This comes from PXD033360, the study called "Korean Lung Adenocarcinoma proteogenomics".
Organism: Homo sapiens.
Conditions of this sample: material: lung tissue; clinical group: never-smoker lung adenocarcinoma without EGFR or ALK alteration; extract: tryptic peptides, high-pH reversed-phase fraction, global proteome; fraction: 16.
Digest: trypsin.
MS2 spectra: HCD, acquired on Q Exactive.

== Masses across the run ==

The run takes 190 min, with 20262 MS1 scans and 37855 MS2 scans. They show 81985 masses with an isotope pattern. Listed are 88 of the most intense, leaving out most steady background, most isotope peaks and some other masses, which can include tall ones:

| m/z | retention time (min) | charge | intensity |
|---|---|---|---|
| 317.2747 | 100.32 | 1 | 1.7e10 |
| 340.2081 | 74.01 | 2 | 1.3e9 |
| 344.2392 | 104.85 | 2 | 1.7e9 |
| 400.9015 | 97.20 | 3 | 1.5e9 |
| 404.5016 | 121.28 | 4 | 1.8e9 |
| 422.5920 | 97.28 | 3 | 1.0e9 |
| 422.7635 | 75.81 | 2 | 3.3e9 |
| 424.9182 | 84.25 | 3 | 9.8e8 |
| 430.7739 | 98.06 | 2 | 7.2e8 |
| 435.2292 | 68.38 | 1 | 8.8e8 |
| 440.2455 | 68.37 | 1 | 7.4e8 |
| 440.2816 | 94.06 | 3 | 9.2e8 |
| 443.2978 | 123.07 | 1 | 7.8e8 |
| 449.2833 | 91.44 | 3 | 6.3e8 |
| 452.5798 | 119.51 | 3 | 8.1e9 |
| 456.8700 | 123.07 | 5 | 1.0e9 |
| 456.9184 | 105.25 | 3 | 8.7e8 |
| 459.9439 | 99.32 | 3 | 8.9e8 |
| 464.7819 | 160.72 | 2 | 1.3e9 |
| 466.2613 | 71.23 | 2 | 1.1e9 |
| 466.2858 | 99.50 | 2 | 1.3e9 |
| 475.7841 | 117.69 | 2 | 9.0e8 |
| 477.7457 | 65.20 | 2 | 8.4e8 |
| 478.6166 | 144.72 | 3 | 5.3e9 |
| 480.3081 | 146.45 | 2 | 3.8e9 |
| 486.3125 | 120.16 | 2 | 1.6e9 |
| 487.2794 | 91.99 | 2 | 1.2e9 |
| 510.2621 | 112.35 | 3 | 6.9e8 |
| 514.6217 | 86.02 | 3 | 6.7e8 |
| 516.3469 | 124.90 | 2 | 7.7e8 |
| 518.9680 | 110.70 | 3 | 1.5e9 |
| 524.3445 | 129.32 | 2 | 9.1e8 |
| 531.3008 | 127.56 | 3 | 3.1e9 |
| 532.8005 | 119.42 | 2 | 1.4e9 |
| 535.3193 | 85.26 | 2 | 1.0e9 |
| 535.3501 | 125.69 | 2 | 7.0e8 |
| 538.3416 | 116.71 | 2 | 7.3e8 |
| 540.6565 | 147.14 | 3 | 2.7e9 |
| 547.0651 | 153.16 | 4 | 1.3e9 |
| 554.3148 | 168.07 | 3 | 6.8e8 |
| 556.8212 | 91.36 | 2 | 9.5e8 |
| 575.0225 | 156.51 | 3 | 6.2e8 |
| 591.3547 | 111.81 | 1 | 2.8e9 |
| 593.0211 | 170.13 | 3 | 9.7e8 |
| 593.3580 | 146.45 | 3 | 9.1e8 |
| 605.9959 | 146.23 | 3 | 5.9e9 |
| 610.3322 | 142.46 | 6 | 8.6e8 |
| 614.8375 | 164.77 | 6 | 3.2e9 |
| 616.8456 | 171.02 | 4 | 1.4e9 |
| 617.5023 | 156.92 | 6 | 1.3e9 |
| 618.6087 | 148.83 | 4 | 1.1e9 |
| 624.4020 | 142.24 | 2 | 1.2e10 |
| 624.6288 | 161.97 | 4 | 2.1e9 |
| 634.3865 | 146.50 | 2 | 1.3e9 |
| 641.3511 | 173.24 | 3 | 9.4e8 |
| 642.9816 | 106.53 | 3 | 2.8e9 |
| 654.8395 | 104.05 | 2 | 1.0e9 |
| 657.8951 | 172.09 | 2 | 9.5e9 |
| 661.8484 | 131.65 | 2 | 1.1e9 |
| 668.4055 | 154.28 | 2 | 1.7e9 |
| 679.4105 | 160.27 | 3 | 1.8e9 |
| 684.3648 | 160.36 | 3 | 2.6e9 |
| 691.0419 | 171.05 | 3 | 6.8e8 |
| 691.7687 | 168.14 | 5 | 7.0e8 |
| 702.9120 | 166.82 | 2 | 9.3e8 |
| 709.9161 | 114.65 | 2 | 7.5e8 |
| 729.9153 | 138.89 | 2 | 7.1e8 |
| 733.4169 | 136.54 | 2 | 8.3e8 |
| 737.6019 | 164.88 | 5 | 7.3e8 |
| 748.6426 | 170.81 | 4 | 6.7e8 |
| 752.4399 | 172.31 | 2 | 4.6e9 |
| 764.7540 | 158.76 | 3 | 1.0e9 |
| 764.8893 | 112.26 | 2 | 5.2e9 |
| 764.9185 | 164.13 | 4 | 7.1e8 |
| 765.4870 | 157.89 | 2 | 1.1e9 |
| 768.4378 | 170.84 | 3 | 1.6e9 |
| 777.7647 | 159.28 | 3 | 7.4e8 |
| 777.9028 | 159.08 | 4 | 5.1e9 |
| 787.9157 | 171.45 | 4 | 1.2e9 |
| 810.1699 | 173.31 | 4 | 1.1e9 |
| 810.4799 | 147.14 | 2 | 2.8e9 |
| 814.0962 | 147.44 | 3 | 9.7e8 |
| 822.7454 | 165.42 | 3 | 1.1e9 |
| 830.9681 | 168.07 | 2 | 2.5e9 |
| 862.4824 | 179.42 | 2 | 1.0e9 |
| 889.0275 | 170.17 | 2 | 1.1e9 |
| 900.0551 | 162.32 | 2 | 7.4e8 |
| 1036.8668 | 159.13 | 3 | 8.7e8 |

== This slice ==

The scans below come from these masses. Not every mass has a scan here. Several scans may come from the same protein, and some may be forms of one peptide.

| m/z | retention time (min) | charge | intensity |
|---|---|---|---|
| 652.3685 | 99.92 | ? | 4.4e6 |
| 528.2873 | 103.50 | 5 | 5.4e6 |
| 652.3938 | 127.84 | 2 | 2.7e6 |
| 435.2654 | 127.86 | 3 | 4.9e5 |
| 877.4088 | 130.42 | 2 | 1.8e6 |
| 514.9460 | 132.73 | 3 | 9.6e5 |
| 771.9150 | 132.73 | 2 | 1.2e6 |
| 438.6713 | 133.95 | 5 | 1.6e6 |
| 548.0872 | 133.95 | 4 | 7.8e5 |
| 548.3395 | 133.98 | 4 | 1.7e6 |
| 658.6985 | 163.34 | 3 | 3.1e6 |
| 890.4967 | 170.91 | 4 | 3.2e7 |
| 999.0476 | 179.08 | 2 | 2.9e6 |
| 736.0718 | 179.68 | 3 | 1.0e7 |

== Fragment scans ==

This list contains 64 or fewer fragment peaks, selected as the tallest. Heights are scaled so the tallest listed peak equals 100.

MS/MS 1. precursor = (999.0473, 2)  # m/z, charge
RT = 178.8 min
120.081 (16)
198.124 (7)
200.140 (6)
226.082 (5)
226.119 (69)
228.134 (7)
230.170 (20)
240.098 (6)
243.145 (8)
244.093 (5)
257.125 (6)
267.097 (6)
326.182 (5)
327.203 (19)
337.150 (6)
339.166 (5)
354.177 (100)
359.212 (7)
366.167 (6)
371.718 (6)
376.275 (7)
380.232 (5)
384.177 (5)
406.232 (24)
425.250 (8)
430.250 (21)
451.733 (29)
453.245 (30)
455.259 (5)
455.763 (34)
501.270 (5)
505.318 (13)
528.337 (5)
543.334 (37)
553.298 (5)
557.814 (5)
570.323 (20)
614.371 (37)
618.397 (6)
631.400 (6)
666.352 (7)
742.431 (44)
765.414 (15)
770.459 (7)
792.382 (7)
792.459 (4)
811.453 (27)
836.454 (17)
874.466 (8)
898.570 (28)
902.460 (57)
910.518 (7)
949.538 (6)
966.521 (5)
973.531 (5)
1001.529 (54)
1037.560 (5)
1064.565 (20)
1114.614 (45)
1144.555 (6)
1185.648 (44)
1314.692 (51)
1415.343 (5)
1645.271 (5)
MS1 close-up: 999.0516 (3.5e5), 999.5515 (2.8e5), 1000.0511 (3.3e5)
Candidates:
* [TMT6plex]-EALAQC[Carbamidomethyl]VLAEIPQQVV, 99%
Identified fragments:
whole tag: 230.17
y3-H2O: 327.20
internal PQQ: 354.18
b1: 359.21
b2: 430.25
internal PQQV: 453.25
y4-H2O: 455.26
b3: 543.33
y5-NH3: 553.30
y5: 570.32
b4: 614.37
b5: 742.43
a6: 874.47
b6: 902.46
a7: 973.53
b7: 1001.53
b8: 1114.61
b9: 1185.65
b10: 1314.69

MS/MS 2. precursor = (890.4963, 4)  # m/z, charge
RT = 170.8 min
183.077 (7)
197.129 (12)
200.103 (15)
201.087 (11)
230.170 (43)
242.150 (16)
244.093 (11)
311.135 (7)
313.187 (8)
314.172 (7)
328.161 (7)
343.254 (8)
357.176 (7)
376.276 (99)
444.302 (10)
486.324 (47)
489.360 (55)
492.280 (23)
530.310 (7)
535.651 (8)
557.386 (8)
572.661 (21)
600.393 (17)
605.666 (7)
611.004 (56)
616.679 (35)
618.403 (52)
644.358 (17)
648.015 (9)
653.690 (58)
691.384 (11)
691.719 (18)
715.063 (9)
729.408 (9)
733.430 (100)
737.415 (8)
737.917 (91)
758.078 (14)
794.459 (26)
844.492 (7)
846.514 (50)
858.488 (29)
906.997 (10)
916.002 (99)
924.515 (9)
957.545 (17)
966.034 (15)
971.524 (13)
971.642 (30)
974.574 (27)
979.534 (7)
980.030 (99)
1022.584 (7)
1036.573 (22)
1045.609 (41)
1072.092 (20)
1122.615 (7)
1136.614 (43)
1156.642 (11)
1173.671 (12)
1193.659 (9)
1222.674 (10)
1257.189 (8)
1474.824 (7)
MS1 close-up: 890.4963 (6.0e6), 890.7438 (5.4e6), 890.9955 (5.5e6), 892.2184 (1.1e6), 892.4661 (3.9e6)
Candidates:
* [TMT6plex]-RK[TMT6plex]LDGETTDLQDQIAELQAQIDELK[TMT6plex] isolated at M+1, 99%
Identified fragments:
internal AE-H2O: 183.08
internal QA: 200.10
internal AE: 201.09
whole tag: 230.17
internal LQ: 242.15
internal QD: 244.09
internal QIA: 313.19
internal IAE: 314.17
internal QAQ: 328.16
internal DLQ: 357.18
y1: 376.28
b4^2+: 486.32
y2: 489.36
b9^3+: 492.28
b11^3+: 572.66
y3-H2O: 600.39
b12^3+: 611.00
y3: 618.40
b13^3+: 653.69
b14^3+: 691.38
b14^3+ 13C: 691.72
b15^3+: 715.06
b9-NH3^2+: 729.41
y4: 733.43
b9^2+: 737.92
b16^3+: 758.08
b10^2+: 794.46
y5: 846.51
b11^2+: 858.49
b12-H2O^2+: 907.00
b12^2+: 916.00
y6-NH3: 957.55
b13-NH3^2+: 971.52
b4: 971.64
y6: 974.57
b13^2+: 980.03
b14^2+: 1036.57
y7: 1045.61
b15^2+: 1072.09
b16^2+: 1136.61
y8-NH3: 1156.64
y8: 1173.67
b18^2+: 1257.19
b9: 1474.82

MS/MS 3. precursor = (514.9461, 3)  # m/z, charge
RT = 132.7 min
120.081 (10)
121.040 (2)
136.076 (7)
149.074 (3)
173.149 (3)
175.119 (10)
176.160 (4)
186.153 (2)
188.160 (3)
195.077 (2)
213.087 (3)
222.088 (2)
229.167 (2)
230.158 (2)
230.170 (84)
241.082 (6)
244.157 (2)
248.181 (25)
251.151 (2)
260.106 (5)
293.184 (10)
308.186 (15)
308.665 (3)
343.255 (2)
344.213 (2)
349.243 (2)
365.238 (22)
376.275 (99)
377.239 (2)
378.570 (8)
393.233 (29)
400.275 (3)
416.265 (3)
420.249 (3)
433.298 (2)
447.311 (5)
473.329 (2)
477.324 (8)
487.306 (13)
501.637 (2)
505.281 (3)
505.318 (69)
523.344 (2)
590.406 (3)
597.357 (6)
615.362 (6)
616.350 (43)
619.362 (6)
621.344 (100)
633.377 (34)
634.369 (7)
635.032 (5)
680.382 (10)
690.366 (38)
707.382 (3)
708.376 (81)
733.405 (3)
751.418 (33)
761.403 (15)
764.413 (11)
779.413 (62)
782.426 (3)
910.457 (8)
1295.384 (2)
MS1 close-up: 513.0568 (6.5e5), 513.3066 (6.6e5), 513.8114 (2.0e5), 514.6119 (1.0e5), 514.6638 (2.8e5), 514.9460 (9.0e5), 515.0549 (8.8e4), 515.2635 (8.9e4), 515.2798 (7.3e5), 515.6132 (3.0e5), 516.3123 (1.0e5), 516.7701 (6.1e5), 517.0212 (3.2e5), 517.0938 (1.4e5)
Candidates:
* [TMT6plex]-YLDSAMQEK[TMT6plex], 99%
Identified fragments:
imm Y: 136.08
whole tag: 230.17
y2-H2O^2+: 244.16
internal MQ: 260.11
y3-H2O^2+: 308.19
a1: 365.24
y1: 376.28
b1: 393.23
y2-H2O: 487.31
y2: 505.32
y3-H2O: 615.36
y3-NH3: 616.35
b3: 621.34
y3: 633.38
a4: 680.38
b4-H2O: 690.37
b4: 708.38
a5: 751.42
b5-H2O: 761.40
y4: 764.41
b5: 779.41
b6: 910.46

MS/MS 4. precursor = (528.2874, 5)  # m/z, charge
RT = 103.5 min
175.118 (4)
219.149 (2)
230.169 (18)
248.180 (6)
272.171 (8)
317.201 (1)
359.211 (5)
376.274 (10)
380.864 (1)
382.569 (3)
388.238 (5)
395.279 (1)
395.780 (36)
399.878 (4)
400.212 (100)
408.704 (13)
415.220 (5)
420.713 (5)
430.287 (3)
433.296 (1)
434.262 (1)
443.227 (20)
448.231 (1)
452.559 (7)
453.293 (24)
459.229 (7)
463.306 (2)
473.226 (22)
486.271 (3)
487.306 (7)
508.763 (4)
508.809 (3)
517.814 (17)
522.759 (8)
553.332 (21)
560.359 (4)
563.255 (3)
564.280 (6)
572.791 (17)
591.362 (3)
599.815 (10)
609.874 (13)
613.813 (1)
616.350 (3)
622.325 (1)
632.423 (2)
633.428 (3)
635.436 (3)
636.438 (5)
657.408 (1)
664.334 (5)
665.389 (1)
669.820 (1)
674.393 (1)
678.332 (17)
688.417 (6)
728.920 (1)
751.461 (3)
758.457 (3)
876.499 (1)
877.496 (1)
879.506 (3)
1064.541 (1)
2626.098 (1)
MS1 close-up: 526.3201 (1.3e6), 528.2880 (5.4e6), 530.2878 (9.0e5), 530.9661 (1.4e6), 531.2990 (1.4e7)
Candidates:
* [TMT6plex]-EERGDEVM[Oxidation]VELAEN[Deamidated]GK[TMT6plex]K[TMT6plex], 98%
Identified fragments:
whole tag: 230.17
b1: 359.21
y1: 376.27
y3^2+: 395.78
b5^2+: 408.70
y4^2+: 453.29
b6^2+: 473.23
y5-H2O^2+: 508.81
y5^2+: 517.81
b7^2+: 522.76
y6^2+: 553.33
y7^2+: 609.87
y8-H2O^2+: 665.39
y8^2+: 674.39

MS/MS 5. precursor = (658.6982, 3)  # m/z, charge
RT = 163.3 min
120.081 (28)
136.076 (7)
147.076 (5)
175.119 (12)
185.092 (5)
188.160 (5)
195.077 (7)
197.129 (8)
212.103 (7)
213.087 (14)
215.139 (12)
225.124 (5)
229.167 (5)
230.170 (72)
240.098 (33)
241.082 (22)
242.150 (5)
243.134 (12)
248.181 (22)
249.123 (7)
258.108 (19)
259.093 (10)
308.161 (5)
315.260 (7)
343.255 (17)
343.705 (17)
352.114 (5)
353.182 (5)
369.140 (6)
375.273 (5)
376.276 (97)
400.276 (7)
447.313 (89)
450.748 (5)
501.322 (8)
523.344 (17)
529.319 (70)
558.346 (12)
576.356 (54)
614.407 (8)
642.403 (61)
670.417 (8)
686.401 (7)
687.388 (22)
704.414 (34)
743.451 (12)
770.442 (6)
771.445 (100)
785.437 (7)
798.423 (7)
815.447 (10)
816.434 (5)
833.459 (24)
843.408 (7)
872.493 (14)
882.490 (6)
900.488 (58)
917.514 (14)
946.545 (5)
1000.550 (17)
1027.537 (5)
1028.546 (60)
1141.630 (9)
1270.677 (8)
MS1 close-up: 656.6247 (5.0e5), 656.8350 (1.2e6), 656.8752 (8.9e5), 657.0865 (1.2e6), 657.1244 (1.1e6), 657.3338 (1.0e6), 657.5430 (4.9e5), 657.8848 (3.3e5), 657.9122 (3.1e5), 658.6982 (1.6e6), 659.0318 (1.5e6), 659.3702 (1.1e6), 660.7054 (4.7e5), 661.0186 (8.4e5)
Candidates:
* [TMT6plex]-IGQ[Deamidated]LEEQLEQEAK[TMT6plex], 99%
Identified fragments:
internal Q[Deamidated]L-CO: 215.14
whole tag: 230.17
internal EQ-H2O: 240.10
internal EE-H2O: 241.08
internal QL: 242.15
internal Q[Deamidated]L: 243.13
internal EQ: 258.11
internal EE: 259.09
a1: 315.26
b1: 343.26
y4-H2O^2+: 343.71
y1: 376.28
b2: 400.28
y2: 447.31
a3: 501.32
b3: 529.32
y3-H2O: 558.35
y3: 576.36
a4: 614.41
b4: 642.40
y4-H2O: 686.40
y4-NH3: 687.39
y4: 704.41
a5: 743.45
b5: 771.45
y5-H2O: 815.45
y5: 833.46
a6: 872.49
b6: 900.49
y6: 946.55
a7: 1000.55
b7: 1028.55
b8: 1141.63
b9: 1270.68

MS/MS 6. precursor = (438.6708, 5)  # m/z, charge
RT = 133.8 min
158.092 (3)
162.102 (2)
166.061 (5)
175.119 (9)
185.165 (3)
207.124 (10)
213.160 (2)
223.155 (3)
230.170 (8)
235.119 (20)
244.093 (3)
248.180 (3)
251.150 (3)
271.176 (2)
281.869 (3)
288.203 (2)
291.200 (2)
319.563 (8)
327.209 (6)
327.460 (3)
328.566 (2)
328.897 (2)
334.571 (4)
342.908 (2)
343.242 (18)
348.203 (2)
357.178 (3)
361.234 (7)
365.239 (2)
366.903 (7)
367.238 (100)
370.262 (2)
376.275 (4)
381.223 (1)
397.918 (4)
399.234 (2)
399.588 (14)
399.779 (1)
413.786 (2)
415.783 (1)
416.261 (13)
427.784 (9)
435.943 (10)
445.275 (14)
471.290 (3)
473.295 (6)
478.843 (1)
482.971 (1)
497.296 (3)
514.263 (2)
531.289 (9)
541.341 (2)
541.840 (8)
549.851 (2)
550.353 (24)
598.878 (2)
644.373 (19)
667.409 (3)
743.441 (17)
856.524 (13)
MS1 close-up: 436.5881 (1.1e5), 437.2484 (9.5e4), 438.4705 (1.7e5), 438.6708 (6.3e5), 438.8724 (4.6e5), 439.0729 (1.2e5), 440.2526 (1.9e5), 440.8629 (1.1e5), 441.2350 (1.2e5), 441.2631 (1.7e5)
Candidates:
* [TMT6plex]-RAGK[TMT6plex]LDPHLVLDQLR, 99%
Identified fragments:
y1-NH3: 158.09
y1: 175.12
internal LV-CO: 185.17
internal PH-CO: 207.12
internal LV: 213.16
internal HL-CO: 223.16
whole tag: 230.17
internal PH: 235.12
internal DQ: 244.09
internal HL: 251.15
y2-NH3: 271.18
y2: 288.20
b4^3+: 291.20
b5^3+: 328.90
internal PHL: 348.20
internal LDQ: 357.18
b6^3+: 367.24
y3-NH3: 399.23
b7^3+: 399.59
y3: 416.26
b4-NH3^2+: 427.78
b8^3+: 445.28
b9^3+: 482.97
y8^2+: 497.30
y4-NH3: 514.26
y4: 531.29
b6-NH3^2+: 541.84
b6^2+: 550.35
b7^2+: 598.88
y5: 644.37
b8^2+: 667.41
y6: 743.44
y7: 856.52

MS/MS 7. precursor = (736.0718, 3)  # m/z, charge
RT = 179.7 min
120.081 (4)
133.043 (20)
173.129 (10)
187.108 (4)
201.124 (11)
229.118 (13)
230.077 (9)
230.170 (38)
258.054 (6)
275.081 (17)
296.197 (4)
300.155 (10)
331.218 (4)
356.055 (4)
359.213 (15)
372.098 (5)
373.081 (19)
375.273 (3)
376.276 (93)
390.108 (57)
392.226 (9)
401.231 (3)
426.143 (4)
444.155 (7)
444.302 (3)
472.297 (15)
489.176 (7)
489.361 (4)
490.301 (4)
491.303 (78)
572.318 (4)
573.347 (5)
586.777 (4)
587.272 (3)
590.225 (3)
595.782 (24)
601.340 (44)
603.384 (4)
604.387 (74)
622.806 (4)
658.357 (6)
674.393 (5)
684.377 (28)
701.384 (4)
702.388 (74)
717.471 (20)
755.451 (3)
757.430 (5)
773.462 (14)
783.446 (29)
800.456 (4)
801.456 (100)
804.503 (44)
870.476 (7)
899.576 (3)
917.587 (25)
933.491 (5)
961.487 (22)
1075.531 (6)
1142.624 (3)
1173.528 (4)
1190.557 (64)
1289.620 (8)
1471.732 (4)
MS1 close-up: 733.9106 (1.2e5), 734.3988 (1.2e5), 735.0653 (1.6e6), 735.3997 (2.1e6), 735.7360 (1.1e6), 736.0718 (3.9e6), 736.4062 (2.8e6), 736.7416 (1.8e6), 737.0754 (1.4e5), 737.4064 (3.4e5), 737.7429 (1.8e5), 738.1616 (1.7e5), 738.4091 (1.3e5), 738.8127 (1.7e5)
Candidates:
* [TMT6plex]-ELETVC[Carbamidomethyl]NDVLSLLDK[TMT6plex], 99%
Identified fragments:
imm C(cam): 133.04
internal TV-CO: 173.13
internal TV: 201.12
internal LD: 229.12
internal ND: 230.08
whole tag: 230.17
internal C[Carbamidomethyl]N: 275.08
a1: 331.22
b1: 359.21
y1: 376.28
internal C[Carbamidomethyl]ND: 390.11
a2: 444.30
b2: 472.30
internal VC[Carbamidomethyl]ND: 489.18
y2: 491.30
a3: 573.35
b3: 601.34
y3: 604.39
a4: 674.39
b4-H2O: 684.38
b4: 702.39
y4: 717.47
a5: 773.46
b5-H2O: 783.45
b5: 801.46
y5: 804.50
y6-H2O: 899.58
y6: 917.59
a6: 933.49
b6: 961.49
b7: 1075.53
b8-NH3: 1173.53
b8: 1190.56
b9: 1289.62
b11-H2O: 1471.73

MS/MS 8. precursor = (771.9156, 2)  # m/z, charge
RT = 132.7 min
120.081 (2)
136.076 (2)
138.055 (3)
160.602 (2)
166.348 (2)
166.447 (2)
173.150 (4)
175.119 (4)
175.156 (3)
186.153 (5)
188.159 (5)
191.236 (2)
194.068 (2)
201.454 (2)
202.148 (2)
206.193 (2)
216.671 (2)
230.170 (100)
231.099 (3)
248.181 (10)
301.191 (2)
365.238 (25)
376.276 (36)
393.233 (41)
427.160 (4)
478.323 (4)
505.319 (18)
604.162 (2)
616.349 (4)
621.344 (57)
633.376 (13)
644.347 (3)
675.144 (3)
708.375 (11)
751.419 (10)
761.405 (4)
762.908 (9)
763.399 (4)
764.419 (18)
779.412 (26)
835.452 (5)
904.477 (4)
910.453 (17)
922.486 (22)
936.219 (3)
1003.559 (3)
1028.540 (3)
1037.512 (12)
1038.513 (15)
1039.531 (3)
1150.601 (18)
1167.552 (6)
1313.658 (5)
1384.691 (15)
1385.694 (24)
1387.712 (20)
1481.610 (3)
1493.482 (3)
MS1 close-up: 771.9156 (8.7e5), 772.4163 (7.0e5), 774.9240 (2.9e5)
Same neutral mass as scan 3, in a different charge state and at about the same time. Shared peaks include that scan's b3, b4, b5, b6, y1, y2, y3 and y4.
Candidates:
* [TMT6plex]-YLDSAMQEK[TMT6plex], 99%
Identified fragments:
imm Y: 136.08
whole tag: 230.17
a1: 365.24
y1: 376.28
b1: 393.23
a2: 478.32
y2: 505.32
y3-NH3: 616.35
b3: 621.34
y3: 633.38
b4: 708.38
a5: 751.42
b5-H2O: 761.41
parent-H2O^2+: 762.91
parent-NH3^2+: 763.40
y4: 764.42
b5: 779.41
y5: 835.45
y6-H2O: 904.48
b6: 910.45
y6: 922.49
y7: 1037.51
b7: 1038.51
y8: 1150.60
b8: 1167.55

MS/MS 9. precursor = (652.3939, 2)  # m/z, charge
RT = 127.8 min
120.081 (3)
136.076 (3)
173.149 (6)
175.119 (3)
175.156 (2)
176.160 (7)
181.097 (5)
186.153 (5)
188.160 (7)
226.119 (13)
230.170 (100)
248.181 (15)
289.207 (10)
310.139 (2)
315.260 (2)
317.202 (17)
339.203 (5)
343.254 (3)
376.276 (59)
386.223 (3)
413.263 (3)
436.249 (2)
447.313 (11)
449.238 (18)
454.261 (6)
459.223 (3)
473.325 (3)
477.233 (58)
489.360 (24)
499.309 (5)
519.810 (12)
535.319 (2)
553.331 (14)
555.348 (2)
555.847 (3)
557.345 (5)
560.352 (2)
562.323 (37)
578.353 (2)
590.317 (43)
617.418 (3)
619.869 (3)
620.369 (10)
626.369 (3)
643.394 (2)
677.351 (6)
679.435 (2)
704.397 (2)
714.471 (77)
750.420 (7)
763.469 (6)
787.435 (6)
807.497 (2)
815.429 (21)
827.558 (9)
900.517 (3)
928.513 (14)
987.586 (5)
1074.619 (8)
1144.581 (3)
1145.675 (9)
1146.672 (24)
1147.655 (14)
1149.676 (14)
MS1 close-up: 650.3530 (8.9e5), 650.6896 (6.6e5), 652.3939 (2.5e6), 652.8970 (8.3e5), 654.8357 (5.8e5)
Candidates:
* [TMT6plex]-SC[Carbamidomethyl]LPQIK[TMT6plex], 99%
Identified fragments:
internal PQ: 226.12
whole tag: 230.17
a1: 289.21
b1: 317.20
internal LPQ: 339.20
y1: 376.28
a2: 449.24
b2-H2O: 459.22
b2: 477.23
y2: 489.36
a3: 562.32
b3: 590.32
y3: 617.42
parent-H2O^2+: 643.39
y4: 714.47
a5: 787.44
b5: 815.43
y5: 827.56
a6: 900.52
b6: 928.51
y6: 987.59

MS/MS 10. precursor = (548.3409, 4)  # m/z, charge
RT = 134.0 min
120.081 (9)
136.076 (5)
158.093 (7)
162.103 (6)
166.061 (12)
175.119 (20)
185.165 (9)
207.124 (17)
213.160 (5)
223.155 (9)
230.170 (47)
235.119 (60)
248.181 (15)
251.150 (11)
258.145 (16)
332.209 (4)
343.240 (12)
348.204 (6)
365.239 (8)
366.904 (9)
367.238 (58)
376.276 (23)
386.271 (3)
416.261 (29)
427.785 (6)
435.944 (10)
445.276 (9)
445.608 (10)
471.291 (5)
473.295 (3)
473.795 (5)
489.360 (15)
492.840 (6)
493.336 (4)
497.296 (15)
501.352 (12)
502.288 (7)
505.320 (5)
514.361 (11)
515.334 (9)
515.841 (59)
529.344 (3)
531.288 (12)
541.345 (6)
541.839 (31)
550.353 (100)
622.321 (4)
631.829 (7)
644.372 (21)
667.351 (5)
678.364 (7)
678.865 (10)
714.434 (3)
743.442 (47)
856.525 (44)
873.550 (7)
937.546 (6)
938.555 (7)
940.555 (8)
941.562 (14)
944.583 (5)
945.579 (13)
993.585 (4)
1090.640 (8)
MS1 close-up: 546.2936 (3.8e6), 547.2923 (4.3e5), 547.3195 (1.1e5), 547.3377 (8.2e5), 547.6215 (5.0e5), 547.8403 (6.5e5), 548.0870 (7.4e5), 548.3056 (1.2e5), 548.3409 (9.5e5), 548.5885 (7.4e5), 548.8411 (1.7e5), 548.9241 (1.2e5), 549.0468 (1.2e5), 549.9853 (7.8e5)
Candidates:
* [TMT6plex]-RAGK[TMT6plex]LDPHLVLDQLR isolated at M+1, 99%
Identified fragments:
y1-NH3: 158.09
y1: 175.12
internal LV-CO: 185.17
internal PH-CO: 207.12
internal LV: 213.16
internal HL-CO: 223.16
whole tag: 230.17
internal PH: 235.12
internal HL: 251.15
internal PHL: 348.20
b6^3+: 367.24
b1: 386.27
y3: 416.26
b4-NH3^2+: 427.79
b8^3+: 445.28
b8^3+ 13C: 445.61
b5^2+: 492.84
y8^2+: 497.30
y4: 531.29
b6-H2O^2+: 541.35
b6-NH3^2+: 541.84
b6^2+: 550.35
y5: 644.37
y6: 743.44
y7: 856.53
y8: 993.59
y9: 1090.64

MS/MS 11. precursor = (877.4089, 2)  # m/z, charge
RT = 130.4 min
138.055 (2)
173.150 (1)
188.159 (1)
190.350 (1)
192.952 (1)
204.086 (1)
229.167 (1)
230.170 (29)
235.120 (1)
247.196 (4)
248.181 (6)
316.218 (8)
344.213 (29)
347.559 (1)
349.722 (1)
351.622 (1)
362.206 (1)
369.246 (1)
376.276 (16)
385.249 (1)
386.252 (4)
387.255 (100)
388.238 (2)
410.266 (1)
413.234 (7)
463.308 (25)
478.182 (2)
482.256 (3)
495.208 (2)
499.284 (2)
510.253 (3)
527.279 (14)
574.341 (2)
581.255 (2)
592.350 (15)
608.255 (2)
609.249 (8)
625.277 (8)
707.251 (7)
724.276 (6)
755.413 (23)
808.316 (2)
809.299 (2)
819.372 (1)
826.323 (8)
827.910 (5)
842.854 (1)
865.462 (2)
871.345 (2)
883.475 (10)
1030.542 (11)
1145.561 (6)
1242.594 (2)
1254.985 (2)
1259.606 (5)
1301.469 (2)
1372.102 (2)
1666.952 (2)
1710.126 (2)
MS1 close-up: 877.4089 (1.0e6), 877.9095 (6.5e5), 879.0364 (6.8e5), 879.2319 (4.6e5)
Candidates:
* [TMT6plex]-NC[Trioxidation]NDFQYESK[TMT6plex], 90%
Identified fragments:
whole tag: 230.17
a1: 316.22
b1: 344.21
y1: 376.28
y2: 463.31
b2-NH3: 478.18
b2: 495.21
y3-H2O: 574.34
a3: 581.26
y3: 592.35
b3: 609.25
b4-NH3: 707.25
b4: 724.28
y4: 755.41
y5-H2O: 865.46
b5: 871.35
y5: 883.48
y6: 1030.54
y7: 1145.56
y8-NH3: 1242.59
y8: 1259.61

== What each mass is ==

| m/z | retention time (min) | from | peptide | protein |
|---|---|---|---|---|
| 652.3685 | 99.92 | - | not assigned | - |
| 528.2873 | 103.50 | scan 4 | [TMT6plex]-EERGDEVM[Oxidation]VELAEN[Deamidated]GK[TMT6plex]K[TMT6plex] | MYH10 |
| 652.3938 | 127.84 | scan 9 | [TMT6plex]-SC[Carbamidomethyl]LPQIK[TMT6plex] | CPNE3 |
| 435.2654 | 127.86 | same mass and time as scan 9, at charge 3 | [TMT6plex]-SC[Carbamidomethyl]LPQIK[TMT6plex] | CPNE3 |
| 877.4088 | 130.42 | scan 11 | [TMT6plex]-NC[Trioxidation]NDFQYESK[TMT6plex] | YWHAH |
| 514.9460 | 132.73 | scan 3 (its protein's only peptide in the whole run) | [TMT6plex]-YLDSAMQEK[TMT6plex] | CLIC3 (rests on one peptide) |
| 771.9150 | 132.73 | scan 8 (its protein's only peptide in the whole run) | [TMT6plex]-YLDSAMQEK[TMT6plex] | CLIC3 (rests on one peptide) |
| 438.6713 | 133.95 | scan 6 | [TMT6plex]-RAGK[TMT6plex]LDPHLVLDQLR | MYH10 |
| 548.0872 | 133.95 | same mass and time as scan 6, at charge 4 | [TMT6plex]-RAGK[TMT6plex]LDPHLVLDQLR | MYH10 |
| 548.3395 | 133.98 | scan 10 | [TMT6plex]-RAGK[TMT6plex]LDPHLVLDQLR isolated at M+1 | MYH10 |
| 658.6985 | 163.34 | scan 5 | [TMT6plex]-IGQ[Deamidated]LEEQLEQEAK[TMT6plex] | MYH10 |
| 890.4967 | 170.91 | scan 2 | [TMT6plex]-RK[TMT6plex]LDGETTDLQDQIAELQAQIDELK[TMT6plex] isolated at M+1 | MYH10 |
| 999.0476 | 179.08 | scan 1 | [TMT6plex]-EALAQC[Carbamidomethyl]VLAEIPQQVV | CPNE3 |
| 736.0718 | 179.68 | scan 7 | [TMT6plex]-ELETVC[Carbamidomethyl]NDVLSLLDK[TMT6plex] | YWHAH |

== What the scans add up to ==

- Scans 1 and 9: 2 peptides of Copine-3 (CPNE3, O75131). These scans cover residues 384-390 and 501-516 of its 537 residues.
- Scans 2, 4, 5, 6 and 10: 4 peptides of Myosin-10 (MYH10, P35580). These scans cover residues 52-68, 686-700, 1058-1082 and 1823-1835 of its 1976 residues.
- Scans 7 and 11: 2 peptides of 14-3-3 protein eta (YWHAH, Q04917). These scans cover residues 92-106 and 111-120 of its 246 residues.